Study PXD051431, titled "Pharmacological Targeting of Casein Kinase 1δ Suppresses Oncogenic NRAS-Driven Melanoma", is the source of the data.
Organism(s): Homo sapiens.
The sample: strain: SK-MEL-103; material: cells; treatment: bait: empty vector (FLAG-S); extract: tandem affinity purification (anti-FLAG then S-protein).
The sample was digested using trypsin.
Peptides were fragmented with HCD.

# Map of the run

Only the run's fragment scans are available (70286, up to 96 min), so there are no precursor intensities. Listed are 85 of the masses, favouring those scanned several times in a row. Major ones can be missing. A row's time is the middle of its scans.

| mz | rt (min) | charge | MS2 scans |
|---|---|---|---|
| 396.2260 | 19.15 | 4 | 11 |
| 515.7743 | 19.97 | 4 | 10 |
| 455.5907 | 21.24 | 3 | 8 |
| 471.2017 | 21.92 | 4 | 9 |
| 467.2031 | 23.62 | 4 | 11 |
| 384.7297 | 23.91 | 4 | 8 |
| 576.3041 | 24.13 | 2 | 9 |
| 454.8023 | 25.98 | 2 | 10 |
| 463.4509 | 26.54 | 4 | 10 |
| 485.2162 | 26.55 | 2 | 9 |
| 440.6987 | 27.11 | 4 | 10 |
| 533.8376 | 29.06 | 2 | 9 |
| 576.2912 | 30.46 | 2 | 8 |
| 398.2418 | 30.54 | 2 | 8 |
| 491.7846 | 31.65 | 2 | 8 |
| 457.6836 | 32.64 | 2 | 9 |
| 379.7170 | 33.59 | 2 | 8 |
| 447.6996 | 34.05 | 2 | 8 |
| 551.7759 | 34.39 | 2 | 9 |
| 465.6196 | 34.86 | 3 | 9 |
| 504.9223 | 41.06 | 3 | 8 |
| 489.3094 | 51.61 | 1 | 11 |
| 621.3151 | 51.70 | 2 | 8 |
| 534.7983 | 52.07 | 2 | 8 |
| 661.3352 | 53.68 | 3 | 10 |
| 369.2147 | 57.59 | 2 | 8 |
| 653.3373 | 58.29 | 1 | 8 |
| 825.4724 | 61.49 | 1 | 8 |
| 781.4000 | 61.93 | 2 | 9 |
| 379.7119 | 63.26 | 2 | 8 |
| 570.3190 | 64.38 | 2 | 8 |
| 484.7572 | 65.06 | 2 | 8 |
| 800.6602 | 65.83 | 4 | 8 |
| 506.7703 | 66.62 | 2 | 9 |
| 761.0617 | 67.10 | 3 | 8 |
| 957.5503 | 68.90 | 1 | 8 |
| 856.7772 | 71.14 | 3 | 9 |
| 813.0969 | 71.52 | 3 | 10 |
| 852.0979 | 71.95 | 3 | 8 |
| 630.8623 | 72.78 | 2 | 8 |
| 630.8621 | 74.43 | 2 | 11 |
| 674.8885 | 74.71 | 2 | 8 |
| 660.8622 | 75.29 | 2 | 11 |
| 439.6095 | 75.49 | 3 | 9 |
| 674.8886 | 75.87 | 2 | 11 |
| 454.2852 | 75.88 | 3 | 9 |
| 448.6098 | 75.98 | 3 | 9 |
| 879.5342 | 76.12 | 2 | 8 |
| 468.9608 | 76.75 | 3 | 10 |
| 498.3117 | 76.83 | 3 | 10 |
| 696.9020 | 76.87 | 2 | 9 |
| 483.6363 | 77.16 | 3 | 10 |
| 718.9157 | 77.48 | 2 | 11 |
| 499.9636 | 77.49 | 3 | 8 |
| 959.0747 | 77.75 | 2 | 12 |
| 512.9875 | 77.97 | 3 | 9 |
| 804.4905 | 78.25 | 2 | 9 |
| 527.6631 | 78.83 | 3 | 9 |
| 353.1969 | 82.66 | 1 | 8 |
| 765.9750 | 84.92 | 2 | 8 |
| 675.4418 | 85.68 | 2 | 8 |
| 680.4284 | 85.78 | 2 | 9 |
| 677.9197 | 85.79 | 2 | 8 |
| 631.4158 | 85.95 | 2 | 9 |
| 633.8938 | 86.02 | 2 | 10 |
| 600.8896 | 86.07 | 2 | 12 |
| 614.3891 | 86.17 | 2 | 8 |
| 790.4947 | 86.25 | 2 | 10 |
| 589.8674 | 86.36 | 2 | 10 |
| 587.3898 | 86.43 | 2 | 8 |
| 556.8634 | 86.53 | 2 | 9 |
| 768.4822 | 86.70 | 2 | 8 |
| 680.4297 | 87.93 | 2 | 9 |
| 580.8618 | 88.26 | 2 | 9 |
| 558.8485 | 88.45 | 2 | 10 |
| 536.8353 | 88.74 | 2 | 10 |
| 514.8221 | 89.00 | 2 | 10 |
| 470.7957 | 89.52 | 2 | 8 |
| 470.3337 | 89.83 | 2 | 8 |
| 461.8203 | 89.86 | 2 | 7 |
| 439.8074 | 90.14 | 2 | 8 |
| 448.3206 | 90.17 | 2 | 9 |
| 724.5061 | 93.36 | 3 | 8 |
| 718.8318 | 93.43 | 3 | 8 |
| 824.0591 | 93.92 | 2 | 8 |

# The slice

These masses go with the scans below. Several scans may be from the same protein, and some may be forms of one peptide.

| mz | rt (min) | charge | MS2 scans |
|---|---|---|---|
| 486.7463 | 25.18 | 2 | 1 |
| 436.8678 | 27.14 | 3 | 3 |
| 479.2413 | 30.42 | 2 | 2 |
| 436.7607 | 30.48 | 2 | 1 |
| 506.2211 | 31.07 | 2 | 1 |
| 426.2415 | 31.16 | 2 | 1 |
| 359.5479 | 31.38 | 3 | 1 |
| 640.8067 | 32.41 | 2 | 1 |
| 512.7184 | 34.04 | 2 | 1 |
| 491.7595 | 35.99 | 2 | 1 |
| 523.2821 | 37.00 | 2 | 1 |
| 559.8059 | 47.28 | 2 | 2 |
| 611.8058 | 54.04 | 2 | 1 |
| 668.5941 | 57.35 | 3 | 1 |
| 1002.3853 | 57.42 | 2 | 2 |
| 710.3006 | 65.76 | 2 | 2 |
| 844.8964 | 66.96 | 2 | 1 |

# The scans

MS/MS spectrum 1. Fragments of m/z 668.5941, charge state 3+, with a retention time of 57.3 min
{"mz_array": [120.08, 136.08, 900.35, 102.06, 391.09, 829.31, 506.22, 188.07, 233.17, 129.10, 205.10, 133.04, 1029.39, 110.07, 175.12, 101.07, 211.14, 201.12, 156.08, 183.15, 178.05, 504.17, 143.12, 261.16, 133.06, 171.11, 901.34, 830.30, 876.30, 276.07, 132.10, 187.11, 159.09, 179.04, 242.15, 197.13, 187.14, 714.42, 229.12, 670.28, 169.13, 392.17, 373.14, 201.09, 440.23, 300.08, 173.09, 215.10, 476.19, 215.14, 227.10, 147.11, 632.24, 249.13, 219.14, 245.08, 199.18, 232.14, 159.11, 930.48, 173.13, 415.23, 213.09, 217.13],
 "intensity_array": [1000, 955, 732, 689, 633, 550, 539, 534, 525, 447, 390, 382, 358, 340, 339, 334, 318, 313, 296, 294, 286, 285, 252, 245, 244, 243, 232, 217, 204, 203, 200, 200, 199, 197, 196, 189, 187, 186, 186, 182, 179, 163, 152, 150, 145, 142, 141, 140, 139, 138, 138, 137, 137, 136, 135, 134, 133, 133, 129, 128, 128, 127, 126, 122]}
Best hit: DC(cam)DLQEDVEAC(cam)YNC(cam)GR (confidence 99%)
From: Isoform 5 of CCHC-type zinc finger nucleic acid binding protein (CNBP, P62633-5)
Ions assigned: 101.07 is imm(Q), 102.06 is imm(E), 133.04 is imm(C(cam)), 136.08 is imm(Y), 175.12 is y1, 232.14 is y2, 276.07 is b2, 373.14 is internal-QED, 391.09 is b3, 392.17 is y3, 504.17 is b4, 506.22 is y4, 632.24 is b5, 829.31 is y6, 876.30 is b7, 900.35 is y7, 1029.39 is y8

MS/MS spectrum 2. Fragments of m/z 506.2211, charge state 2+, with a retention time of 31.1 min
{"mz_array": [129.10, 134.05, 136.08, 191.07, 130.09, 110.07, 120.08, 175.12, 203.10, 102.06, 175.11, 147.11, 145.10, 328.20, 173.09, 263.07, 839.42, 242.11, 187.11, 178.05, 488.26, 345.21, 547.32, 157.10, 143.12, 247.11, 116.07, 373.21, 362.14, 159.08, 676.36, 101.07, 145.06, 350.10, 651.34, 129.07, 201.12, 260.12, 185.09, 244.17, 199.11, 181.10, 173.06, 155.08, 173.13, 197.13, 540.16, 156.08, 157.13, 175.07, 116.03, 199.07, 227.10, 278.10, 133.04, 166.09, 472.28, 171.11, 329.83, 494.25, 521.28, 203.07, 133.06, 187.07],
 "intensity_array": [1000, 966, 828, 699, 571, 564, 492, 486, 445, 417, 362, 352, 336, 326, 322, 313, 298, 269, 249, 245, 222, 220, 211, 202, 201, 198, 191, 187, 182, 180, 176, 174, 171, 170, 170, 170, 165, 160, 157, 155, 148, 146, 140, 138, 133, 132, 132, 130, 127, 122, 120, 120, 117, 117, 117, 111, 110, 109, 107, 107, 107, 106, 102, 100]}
Best hit: TTGIVM(ox)DSGD (confidence 99%)
From: Actin, cytoplasmic 2 (ACTG1, P63261) (or a close relative)
Ions assigned: 116.03 is y1-H2O, 134.05 is y1, 173.06 is y2-H2O, 175.11 is a2, 185.09 is b2-H2O, 191.07 is y2, 203.10 is b2, 242.11 is b3-H2O, 260.12 is b3, 278.10 is y3, 345.21 is a4, 350.10 is internal-M(ox)DS, 362.14 is internal-VM(ox)D, 373.21 is b4, 472.28 is b5, 540.16 is y5

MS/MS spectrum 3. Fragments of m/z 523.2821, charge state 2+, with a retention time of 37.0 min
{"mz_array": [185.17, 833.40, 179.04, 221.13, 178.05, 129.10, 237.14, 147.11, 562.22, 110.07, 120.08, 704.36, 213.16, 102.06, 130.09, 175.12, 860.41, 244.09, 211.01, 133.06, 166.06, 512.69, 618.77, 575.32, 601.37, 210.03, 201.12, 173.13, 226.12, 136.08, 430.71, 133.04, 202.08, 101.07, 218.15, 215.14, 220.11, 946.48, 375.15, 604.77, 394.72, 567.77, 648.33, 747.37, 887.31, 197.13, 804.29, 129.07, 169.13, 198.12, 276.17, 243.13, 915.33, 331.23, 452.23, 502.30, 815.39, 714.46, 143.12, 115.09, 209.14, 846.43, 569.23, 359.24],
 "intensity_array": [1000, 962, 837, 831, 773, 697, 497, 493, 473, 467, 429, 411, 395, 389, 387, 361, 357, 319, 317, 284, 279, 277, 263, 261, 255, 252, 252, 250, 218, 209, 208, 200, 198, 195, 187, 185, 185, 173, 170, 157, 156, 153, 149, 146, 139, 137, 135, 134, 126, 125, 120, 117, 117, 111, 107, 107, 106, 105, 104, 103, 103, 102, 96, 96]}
Best hit: VLEESELAR (confidence 99%)
From: Neurabin-2 (PPP1R9B, Q96SB3)
Ions assigned: 102.06 is imm(E), 175.12 is y1, 185.17 is a2, 213.16 is b2, 359.24 is y3, 575.32 is y5, 704.36 is y6, 815.39 is y7-H2O, 833.40 is y7, 946.48 is y8

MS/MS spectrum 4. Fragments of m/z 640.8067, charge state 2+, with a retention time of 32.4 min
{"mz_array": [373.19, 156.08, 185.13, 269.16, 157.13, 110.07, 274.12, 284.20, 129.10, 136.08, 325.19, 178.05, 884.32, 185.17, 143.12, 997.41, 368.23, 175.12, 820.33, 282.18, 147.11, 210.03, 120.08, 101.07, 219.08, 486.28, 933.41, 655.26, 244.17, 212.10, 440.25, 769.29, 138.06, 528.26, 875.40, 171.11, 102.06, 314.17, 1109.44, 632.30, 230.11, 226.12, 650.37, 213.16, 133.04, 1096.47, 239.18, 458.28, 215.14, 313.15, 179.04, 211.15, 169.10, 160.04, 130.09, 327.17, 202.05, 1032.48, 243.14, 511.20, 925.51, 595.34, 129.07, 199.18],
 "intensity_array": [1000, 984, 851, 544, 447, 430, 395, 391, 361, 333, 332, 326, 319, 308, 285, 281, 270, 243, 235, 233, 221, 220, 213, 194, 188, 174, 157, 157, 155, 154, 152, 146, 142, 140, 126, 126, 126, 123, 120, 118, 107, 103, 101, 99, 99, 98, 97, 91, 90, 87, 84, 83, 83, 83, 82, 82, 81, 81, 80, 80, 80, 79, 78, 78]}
Best hit: ALVIDNGSGM(ox)C(cam)K (confidence 99%)
From: Actin, cytoplasmic 2 (ACTG1, P63261)
Ions assigned: 129.10 is y1-H2O, 130.09 is y1-NH3, 133.04 is imm(C(cam)), 147.11 is y1, 157.13 is a2, 185.13 is b2, 284.20 is b3, 511.20 is y4, 632.30 is prec-NH3++, 655.26 is y6, 769.29 is y7, 820.33 is y8-CH4SO, 884.32 is y8, 933.41 is y9-CH4SO, 997.41 is y9, 1032.48 is y10-CH4SO, 1096.47 is y10

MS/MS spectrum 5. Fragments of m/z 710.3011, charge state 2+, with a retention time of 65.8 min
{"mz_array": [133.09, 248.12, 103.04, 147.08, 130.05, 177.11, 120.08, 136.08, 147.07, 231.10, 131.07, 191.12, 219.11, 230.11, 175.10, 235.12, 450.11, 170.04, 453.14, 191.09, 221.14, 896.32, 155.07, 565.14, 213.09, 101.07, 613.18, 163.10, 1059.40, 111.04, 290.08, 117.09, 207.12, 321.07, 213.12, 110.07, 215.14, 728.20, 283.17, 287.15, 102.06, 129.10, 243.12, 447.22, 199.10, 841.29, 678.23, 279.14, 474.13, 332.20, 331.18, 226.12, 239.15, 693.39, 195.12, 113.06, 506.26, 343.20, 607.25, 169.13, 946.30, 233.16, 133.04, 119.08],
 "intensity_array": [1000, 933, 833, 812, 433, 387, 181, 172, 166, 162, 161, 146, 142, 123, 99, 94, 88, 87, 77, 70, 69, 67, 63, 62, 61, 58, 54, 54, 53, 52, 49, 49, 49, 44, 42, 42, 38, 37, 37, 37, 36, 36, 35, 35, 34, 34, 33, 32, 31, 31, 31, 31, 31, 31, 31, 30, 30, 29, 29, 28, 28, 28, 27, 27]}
Best hit: AFLDC(cam)C(cam)EYITQ (confidence 99%)
From: Complement C3 (C3, Q2UVX4, Bos taurus), a common contaminant
Ions assigned: 101.07 is imm(Q), 102.06 is imm(E), 120.08 is imm(F), 130.05 is y1-NH3, 133.04 is imm(C(cam)), 136.08 is imm(Y), 147.08 is y1, 191.12 is a2, 215.14 is internal-IT, 219.11 is b2, 230.11 is y2-H2O, 231.10 is y2-NH3, 248.12 is y2, 290.08 is internal-C(cam)E, 321.07 is internal-C(cam)C(cam), 332.20 is b3, 343.20 is y3-H2O, 447.22 is b4, 450.11 is internal-C(cam)C(cam)E, 453.14 is internal-C(cam)EY, 506.26 is y4-H2O, 565.14 is internal-DC(cam)C(cam)E, 607.25 is b5, 613.18 is internal-C(cam)C(cam)EY, 896.32 is b7, 1059.40 is b8

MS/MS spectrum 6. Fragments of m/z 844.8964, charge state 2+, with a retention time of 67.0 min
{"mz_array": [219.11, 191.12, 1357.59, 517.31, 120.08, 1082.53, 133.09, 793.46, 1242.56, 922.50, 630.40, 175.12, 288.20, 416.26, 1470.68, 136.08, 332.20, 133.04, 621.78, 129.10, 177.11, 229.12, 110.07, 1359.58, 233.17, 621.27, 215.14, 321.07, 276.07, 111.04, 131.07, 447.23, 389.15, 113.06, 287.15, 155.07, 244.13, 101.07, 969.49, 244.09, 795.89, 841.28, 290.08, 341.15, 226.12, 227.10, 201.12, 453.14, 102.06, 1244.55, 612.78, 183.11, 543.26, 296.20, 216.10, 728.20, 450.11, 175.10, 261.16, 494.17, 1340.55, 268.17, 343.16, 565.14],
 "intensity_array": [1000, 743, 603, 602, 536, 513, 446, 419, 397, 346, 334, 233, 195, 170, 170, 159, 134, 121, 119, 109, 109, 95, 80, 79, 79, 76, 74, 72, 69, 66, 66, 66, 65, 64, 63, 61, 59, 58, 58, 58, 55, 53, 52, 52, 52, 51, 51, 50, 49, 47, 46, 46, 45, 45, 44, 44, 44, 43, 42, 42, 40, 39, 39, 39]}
Compared with scan 5, the neutral mass is about 269.19 Da heavier. Recurring here: scan 5's b2, b3 and b4. Moved by the same mass: that scan's y1 to 416.26 (y3 here), y2 to 517.31 (y4 here).
Best hit: AFLDC(cam)C(cam)EYITQLR (confidence 99%)
From: Complement C3 (C3, Q2UVX4, Bos taurus), a common contaminant
Ions assigned: 101.07 is imm(Q), 102.06 is imm(E), 120.08 is imm(F), 133.04 is imm(C(cam)), 136.08 is imm(Y), 175.12 is y1, 191.12 is a2, 201.12 is internal-LD-CO, 215.14 is internal-IT, 219.11 is b2, 229.12 is internal-LD, 233.17 is internal-FL-CO, 261.16 is internal-FL, 276.07 is internal-DC(cam), 288.20 is y2, 290.08 is internal-C(cam)E, 321.07 is internal-C(cam)C(cam), 332.20 is b3, 389.15 is internal-LDC(cam), 416.26 is y3, 447.23 is b4, 450.11 is internal-C(cam)C(cam)E, 453.14 is internal-C(cam)EY, 517.31 is y4, 565.14 is internal-DC(cam)C(cam)E, 612.78 is y9-H2O++, 621.78 is y9++, 630.40 is y5, 793.46 is y6, 922.50 is y7, 1082.53 is y8, 1242.56 is y9, 1357.59 is y10, 1470.68 is y11

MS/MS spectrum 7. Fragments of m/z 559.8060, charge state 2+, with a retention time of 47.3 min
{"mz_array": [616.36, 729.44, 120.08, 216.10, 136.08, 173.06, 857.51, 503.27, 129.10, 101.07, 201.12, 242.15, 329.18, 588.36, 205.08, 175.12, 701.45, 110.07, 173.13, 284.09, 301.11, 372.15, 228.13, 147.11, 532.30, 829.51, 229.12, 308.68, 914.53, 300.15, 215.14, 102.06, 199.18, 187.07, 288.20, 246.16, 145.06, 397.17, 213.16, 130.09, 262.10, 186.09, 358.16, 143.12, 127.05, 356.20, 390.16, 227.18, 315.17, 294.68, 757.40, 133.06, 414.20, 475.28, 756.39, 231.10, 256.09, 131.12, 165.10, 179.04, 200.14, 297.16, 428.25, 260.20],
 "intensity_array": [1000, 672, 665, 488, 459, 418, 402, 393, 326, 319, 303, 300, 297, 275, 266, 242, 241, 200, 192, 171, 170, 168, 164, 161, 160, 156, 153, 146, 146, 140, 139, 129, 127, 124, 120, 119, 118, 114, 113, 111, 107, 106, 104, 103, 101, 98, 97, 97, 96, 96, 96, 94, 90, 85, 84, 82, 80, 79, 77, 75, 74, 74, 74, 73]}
Best hit: RAQFILQGDA (confidence 99%)
From: Complement C3 (C3, Q2UVX4, Bos taurus), a common contaminant
Ions assigned: 101.07 is imm(Q), 120.08 is imm(F), 187.07 is y2-H2O, 205.08 is y2, 262.10 is y3, 301.11 is internal-QGD, 308.68 is b5++, 356.20 is b3, 372.15 is y4-H2O, 390.16 is y4, 414.20 is internal-LQGD, 475.28 is a4, 503.27 is b4, 588.36 is a5, 616.36 is b5, 701.45 is a6, 729.44 is b6, 829.51 is a7, 857.51 is b7, 914.53 is b8

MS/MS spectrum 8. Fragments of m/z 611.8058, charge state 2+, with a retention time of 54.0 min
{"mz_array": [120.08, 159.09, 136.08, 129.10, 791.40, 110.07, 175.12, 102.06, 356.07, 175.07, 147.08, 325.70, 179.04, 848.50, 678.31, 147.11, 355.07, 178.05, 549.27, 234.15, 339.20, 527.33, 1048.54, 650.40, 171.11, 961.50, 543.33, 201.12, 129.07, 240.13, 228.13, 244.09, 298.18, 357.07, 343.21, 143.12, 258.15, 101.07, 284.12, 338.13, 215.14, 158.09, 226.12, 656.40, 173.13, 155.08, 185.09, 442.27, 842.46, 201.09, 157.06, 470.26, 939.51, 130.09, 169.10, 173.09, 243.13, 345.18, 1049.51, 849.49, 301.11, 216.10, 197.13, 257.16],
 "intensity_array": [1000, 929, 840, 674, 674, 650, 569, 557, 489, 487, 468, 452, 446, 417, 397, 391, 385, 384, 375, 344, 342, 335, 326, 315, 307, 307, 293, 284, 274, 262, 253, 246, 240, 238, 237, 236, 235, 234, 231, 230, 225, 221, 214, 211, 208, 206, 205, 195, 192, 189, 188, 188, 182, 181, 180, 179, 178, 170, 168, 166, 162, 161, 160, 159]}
Best hit: SSSGLLEWESK (confidence 99%)
From: Heterogeneous nuclear ribonucleoprotein L (HNRNPL, P14866)
Ions assigned: 102.06 is imm(E), 129.10 is y1-H2O, 130.09 is y1-NH3, 147.08 is a2, 147.11 is y1, 157.06 is b2-H2O, 159.09 is imm(W), 175.07 is b2, 234.15 is y2, 240.13 is internal-SGL-H2O, 244.09 is b3-H2O, 258.15 is internal-SGL, 301.11 is b4-H2O, 345.18 is y3-H2O, 549.27 is y4, 678.31 is y5, 791.40 is y6, 961.50 is y8, 1048.54 is y9

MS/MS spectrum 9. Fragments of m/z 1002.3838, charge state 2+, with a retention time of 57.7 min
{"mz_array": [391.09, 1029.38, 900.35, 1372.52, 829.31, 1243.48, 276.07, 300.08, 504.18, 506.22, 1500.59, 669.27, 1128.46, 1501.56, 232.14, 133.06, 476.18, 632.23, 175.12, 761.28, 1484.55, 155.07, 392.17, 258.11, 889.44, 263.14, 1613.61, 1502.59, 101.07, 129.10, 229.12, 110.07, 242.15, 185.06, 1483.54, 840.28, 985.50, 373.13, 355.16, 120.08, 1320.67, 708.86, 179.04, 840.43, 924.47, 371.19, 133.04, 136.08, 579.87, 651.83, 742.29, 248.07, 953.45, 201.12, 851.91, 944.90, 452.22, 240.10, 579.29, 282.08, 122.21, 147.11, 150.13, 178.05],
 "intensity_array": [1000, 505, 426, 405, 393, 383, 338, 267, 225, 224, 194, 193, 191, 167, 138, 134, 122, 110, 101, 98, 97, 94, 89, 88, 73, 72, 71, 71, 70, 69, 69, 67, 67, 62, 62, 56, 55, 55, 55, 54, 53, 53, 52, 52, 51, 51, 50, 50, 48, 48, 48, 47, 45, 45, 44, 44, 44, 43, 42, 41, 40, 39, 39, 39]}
The same neutral mass as scan 1, at another charge and at about the same time. The peaks in common include that scan's b5, y1, y2, y3, y4, y6, y7 and y8.
Best hit: DC(cam)DLQEDVEAC(cam)YNC(cam)GR (confidence 99%)
From: Isoform 5 of CCHC-type zinc finger nucleic acid binding protein (CNBP, P62633-5)
Ions assigned: 101.07 is imm(Q), 133.04 is imm(C(cam)), 136.08 is imm(Y), 175.12 is y1, 201.12 is internal-DL-CO, 229.12 is internal-DL, 232.14 is y2, 242.15 is internal-LQ, 248.07 is a2, 258.11 is internal-QE, 276.07 is b2, 371.19 is internal-LQE, 391.09 is b3, 392.17 is y3, 476.18 is a4, 504.18 is b4, 506.22 is y4, 632.23 is b5, 669.27 is y5, 742.29 is y12-NH3++, 761.28 is b6, 829.31 is y6, 900.35 is y7, 1029.38 is y8, 1128.46 is y9, 1243.48 is y10, 1372.52 is y11, 1483.54 is y12-NH3, 1484.55 is y12-NH3 M+1, 1500.59 is y12

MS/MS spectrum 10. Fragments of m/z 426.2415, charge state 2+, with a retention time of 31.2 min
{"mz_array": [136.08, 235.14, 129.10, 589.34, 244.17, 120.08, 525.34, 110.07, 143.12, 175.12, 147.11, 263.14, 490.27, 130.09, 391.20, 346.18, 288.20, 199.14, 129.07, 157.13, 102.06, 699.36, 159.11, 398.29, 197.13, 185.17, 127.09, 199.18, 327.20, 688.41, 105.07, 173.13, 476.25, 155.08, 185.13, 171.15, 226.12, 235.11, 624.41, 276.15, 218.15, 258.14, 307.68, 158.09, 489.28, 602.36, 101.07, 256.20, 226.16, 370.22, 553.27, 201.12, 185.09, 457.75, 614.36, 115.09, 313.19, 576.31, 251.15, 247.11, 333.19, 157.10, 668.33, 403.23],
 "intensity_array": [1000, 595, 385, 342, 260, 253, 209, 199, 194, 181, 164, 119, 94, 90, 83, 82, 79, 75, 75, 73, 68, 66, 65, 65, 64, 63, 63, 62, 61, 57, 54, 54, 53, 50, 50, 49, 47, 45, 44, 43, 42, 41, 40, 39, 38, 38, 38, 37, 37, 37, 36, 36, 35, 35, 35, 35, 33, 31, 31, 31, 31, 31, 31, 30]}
Best hit: YVVVM(ox)PK (confidence 99%)
From: Heterogeneous nuclear ribonucleoprotein L (HNRNPL, P14866)
Ions assigned: 129.10 is y1-H2O, 130.09 is y1-NH3, 136.08 is imm(Y), 147.11 is y1, 171.15 is internal-VV-CO, 199.14 is internal-VV, 226.16 is y2-H2O, 235.14 is a2, 244.17 is y2, 247.11 is internal-VM(ox), 263.14 is b2, 327.20 is y3-CH4SO, 346.18 is internal-VVM(ox), 391.20 is y3, 490.27 is y4, 525.34 is y5-CH4SO, 589.34 is y5, 624.41 is y6-CH4SO, 688.41 is y6

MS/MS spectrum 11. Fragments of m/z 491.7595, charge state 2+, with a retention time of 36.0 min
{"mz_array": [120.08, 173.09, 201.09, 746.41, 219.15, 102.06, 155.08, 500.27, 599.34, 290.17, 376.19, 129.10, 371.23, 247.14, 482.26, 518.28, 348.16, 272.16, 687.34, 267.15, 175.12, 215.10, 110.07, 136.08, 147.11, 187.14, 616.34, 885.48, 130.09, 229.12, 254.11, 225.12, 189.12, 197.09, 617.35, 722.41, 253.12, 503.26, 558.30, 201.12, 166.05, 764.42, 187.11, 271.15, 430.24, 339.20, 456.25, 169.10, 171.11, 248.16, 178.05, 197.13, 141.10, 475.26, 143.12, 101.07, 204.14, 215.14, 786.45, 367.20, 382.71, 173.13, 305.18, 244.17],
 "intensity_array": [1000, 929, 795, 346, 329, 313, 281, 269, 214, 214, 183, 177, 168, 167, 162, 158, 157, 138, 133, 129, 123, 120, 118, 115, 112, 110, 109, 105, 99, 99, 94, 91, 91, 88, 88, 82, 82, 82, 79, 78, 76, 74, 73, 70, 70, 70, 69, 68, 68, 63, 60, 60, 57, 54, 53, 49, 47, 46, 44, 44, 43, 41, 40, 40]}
Best hit: TLGPVM(ox)YGK isolated at M+1 (confidence 70%); alternatively something else (confidence 30%)
From: Uncharacterized protein C15orf39 (C15orf39, Q6ZRI6), if the peptide is right
Ions assigned: 129.10 is y1-H2O, 130.09 is y1-NH3, 136.08 is imm(Y), 147.11 is y1, 187.11 is y2-NH3, 187.14 is a2, 197.13 is b2-H2O, 204.14 is y2, 215.14 is b2, 244.17 is a3, 272.16 is b3, 367.20 is y3

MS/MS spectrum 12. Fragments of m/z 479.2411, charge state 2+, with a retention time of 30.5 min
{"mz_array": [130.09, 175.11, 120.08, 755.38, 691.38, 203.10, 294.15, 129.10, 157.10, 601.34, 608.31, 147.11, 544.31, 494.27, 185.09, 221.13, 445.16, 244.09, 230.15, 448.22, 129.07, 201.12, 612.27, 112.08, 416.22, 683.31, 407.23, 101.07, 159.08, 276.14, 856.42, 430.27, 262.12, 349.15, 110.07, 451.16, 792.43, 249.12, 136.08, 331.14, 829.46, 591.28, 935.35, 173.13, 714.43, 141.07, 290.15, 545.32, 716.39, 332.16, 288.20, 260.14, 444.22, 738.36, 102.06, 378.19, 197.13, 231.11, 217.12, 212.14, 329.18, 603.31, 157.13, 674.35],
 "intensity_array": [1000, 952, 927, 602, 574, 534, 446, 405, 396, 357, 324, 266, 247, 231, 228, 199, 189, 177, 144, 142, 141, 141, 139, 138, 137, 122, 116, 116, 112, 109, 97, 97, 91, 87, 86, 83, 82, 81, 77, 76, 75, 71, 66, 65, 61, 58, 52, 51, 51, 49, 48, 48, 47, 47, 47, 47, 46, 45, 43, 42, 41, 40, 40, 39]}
Best hit: TTFNSIM(ox)K (confidence 99%)
From: Actin, cytoplasmic 2 (ACTG1, P63261) (or a close relative)
Ions assigned: 120.08 is imm(F), 129.10 is y1-H2O, 130.09 is y1-NH3, 147.11 is y1, 173.13 is internal-SI-CO, 175.11 is a2, 185.09 is b2-H2O, 201.12 is internal-SI, 203.10 is b2, 221.13 is internal-TF-CO, 230.15 is y2-CH4SO, 231.11 is internal-TF-H2O, 249.12 is internal-TF, 262.12 is internal-FN, 276.14 is y2-H2O, 294.15 is y2, 331.14 is internal-FNS-H2O, 332.16 is b3-H2O, 349.15 is internal-FNS, 378.19 is y6++, 407.23 is y3, 430.27 is y4-CH4SO, 494.27 is y4, 544.31 is y5-CH4SO, 591.28 is y5-NH3, 608.31 is y5, 691.38 is y6-CH4SO, 738.36 is y6-NH3, 755.38 is y6, 792.43 is y7-CH4SO, 856.42 is y7

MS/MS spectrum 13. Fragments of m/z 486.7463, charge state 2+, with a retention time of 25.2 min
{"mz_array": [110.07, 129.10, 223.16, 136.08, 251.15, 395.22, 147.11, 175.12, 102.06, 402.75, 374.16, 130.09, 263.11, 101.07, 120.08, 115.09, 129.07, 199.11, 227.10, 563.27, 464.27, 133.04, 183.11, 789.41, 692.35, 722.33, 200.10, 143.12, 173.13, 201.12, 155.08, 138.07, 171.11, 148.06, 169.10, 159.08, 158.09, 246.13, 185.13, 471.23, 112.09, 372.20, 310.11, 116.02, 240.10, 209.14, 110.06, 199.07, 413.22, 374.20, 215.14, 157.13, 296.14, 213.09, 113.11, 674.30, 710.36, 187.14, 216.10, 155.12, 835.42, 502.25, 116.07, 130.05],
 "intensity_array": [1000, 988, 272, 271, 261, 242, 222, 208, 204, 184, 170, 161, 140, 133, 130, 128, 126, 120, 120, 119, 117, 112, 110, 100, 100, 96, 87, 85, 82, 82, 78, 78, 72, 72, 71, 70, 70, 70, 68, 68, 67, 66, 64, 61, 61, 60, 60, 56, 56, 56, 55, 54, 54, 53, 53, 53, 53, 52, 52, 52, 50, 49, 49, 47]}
Best hit: HLGYKPEE (confidence 60%); alternatively something else (confidence 40%)
From: Unconventional myosin-Ic (MYO1C, O00159), if the peptide is right
Ions assigned: 102.06 is imm(E), 110.07 is imm(H), 130.05 is y1-H2O, 136.08 is imm(Y), 148.06 is y1, 223.16 is a2, 251.15 is b2, 374.16 is y3, 413.22 is b7++, 471.23 is b4, 502.25 is y4, 722.33 is y6, 835.42 is y7

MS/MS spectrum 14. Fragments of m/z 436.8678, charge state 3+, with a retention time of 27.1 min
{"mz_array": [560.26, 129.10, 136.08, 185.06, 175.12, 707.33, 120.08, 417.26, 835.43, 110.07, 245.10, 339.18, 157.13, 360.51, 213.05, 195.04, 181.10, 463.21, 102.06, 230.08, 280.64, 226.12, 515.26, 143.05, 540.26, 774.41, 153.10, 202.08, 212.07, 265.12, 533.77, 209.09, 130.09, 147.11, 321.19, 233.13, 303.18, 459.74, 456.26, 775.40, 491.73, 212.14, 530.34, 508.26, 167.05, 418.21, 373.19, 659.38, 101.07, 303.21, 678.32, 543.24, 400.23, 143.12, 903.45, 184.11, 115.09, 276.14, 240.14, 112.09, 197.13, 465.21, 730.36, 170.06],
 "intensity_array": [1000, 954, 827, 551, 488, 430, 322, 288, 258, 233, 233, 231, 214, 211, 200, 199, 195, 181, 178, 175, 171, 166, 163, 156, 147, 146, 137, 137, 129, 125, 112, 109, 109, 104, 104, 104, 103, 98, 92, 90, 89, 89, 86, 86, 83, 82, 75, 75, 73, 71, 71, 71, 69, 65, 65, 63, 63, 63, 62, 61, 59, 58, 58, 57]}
Best hit: DNPM(ox)KFPC(cam)QR (confidence 99%)
From: Complement C3 (C3, Q2UVX4, Bos taurus), a common contaminant
Ions assigned: 101.07 is imm(Q), 112.09 is imm(R-NH3), 120.08 is imm(F), 175.12 is y1, 202.08 is a2, 212.07 is b2-H2O, 213.05 is b2-NH3, 230.08 is b2, 280.64 is y4++, 303.18 is y2, 360.51 is y8+++, 373.19 is internal-PM(ox)K, 459.74 is y7-CH4SO++, 463.21 is y3, 491.73 is y7++, 508.26 is y8-CH4SO++, 540.26 is y8++, 543.24 is y4-NH3, 560.26 is y4, 707.33 is y5, 835.43 is y6
Probable co-eluting peptide: NKYEDEINKR (3+, m/z 436.89): 303.21 is y2, 417.26 is y3, 530.34 is y4, 659.38 is y5, 774.41 is y6

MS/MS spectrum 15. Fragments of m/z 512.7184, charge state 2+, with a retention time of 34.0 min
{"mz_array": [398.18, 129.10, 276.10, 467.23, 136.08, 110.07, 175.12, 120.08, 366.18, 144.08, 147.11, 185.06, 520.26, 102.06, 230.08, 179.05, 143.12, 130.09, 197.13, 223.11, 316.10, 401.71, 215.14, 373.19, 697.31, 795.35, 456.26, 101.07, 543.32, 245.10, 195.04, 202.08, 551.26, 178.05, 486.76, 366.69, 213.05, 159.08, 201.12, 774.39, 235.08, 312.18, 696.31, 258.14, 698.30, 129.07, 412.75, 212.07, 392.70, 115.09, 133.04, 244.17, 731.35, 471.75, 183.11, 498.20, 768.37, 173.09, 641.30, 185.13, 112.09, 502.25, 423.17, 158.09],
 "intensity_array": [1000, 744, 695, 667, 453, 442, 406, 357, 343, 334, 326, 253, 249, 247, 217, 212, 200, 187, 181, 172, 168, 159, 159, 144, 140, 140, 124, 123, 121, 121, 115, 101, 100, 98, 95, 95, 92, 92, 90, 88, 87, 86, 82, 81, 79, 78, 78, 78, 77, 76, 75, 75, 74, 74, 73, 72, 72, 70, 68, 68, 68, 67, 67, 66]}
Relative to scan 14, this peptide measures about 284.16 Da lighter. The peaks in common include scan 14's b2. Shifted by that mass, divided by the ion's charge: that scan's y3 to 179.05 (y1 here), y4 to 276.10 (y2 here), y5 to 423.17 (y3 here), y6 to 551.26 (y4 here), y8++ to 398.18 (y6++ here).
Best hit: DNPM(ox)KFPC(cam) (confidence 99%)
From: Complement C3 (C3, Q2UVX4, Bos taurus), a common contaminant
Ions assigned: 120.08 is imm(F), 133.04 is imm(C(cam)), 179.05 is y1, 202.08 is a2, 212.07 is b2-H2O, 213.05 is b2-NH3, 230.08 is b2, 276.10 is y2, 366.18 is y6-CH4SO++, 373.19 is internal-PM(ox)K, 398.18 is y6++, 423.17 is y3, 520.26 is internal-PM(ox)KF, 551.26 is y4, 698.30 is y5, 731.35 is y6-CH4SO, 795.35 is y6

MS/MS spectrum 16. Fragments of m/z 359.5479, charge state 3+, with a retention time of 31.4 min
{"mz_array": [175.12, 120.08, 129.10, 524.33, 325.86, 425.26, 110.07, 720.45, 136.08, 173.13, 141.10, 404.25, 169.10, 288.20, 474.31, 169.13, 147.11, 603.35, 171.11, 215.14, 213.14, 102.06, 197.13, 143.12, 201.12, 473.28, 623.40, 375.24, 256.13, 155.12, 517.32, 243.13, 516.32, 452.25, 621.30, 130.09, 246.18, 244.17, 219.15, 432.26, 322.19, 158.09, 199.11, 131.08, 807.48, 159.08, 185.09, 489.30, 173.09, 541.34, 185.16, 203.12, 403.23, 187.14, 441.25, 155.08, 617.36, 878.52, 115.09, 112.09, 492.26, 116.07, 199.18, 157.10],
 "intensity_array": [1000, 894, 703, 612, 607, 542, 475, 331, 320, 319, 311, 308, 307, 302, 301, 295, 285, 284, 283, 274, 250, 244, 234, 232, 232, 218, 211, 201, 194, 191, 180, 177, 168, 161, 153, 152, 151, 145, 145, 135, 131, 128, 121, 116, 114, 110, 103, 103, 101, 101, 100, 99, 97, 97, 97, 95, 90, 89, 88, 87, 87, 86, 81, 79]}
Best hit: TPASPVVHIR (confidence 99%)
From: Heterogeneous nuclear ribonucleoprotein L (HNRNPL, P14866)
Ions assigned: 110.07 is imm(H), 112.09 is imm(R-NH3), 158.09 is y1-NH3, 171.11 is a2, 175.12 is y1, 199.11 is b2, 213.14 is y3++, 256.13 is internal-PAS, 288.20 is y2, 325.86 is y9+++, 404.25 is y7++, 425.26 is y3, 452.25 is internal-PASPV, 524.33 is y4, 623.40 is y5, 720.45 is y6, 807.48 is y7, 878.52 is y8

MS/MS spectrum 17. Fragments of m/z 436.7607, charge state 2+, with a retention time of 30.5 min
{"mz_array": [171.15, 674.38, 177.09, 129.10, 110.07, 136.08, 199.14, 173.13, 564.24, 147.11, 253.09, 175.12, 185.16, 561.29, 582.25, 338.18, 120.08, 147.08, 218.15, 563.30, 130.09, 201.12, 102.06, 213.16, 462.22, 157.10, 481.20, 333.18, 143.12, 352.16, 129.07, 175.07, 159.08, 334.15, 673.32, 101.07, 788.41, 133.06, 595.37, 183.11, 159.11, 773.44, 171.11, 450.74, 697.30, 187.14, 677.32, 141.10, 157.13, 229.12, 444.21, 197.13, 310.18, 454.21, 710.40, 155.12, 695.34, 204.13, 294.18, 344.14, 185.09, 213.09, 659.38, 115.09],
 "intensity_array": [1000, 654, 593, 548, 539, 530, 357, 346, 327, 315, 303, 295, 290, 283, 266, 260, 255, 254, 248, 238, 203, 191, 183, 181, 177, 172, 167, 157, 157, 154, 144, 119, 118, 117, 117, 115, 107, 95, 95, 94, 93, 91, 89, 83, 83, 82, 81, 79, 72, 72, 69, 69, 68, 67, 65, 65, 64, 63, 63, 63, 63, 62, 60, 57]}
Best hit: VVIVEDAK (confidence 99%)
From: Unconventional myosin-Ic (MYO1C, O00159)
Ions assigned: 102.06 is imm(E), 129.10 is y1-H2O, 130.09 is y1-NH3, 147.11 is y1, 171.15 is a2, 199.14 is b2, 201.12 is y2-NH3, 218.15 is y2, 333.18 is y3, 344.14 is internal-VED, 444.21 is y4-H2O, 462.22 is y4, 561.29 is y5, 674.38 is y6, 773.44 is y7

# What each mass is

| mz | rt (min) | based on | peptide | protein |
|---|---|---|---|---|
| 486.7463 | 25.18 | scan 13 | HLGYKPEE (uncertain) | MYO1C, if the peptide is right |
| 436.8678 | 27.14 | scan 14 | DNPM(ox)KFPC(cam)QR | C3 of Bos taurus, a contaminant |
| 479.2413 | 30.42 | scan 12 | TTFNSIM(ox)K | ACTG1 (or a close relative) |
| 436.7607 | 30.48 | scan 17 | VVIVEDAK | MYO1C |
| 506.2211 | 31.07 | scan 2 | TTGIVM(ox)DSGD | ACTG1 (or a close relative) |
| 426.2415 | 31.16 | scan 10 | YVVVM(ox)PK | HNRNPL |
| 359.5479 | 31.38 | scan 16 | TPASPVVHIR | HNRNPL |
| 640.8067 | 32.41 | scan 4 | ALVIDNGSGM(ox)C(cam)K | ACTG1 |
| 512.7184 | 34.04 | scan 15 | DNPM(ox)KFPC(cam) | C3 of Bos taurus, a contaminant |
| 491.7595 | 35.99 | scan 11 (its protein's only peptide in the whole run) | TLGPVM(ox)YGK isolated at M+1 (uncertain) | C15orf39, if the peptide is right (rests on one peptide) |
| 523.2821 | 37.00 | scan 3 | VLEESELAR | PPP1R9B |
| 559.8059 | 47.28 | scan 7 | RAQFILQGDA | C3 of Bos taurus, a contaminant |
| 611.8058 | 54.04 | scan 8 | SSSGLLEWESK | HNRNPL |
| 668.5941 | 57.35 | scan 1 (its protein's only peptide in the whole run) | DC(cam)DLQEDVEAC(cam)YNC(cam)GR | CNBP (rests on one peptide) |
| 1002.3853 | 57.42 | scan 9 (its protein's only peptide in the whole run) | DC(cam)DLQEDVEAC(cam)YNC(cam)GR | CNBP (rests on one peptide) |
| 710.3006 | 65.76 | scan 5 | AFLDC(cam)C(cam)EYITQ | C3 of Bos taurus, a contaminant |
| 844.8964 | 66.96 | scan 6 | AFLDC(cam)C(cam)EYITQLR | C3 of Bos taurus, a contaminant |

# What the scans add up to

- Scans 2, 4 and 12: 3 peptides of Actin, cytoplasmic 2 (ACTG1, P63261). These scans cover residues 7-18, 148-157 and 277-284 of its 375 residues. 2 of the peptides could also come from a close relative.
- Scans 5, 6, 7, 14 and 15: 5 peptides of Complement C3 (C3, Q2UVX4, Bos taurus), a common contaminant. These scans cover residues 698-717 and 721-733 of its 1661 residues.
- Scans 8, 10 and 16: 3 peptides of Heterogeneous nuclear ribonucleoprotein L (HNRNPL, P14866). These scans cover residues 98-107, 130-136 and 542-552 of its 589 residues.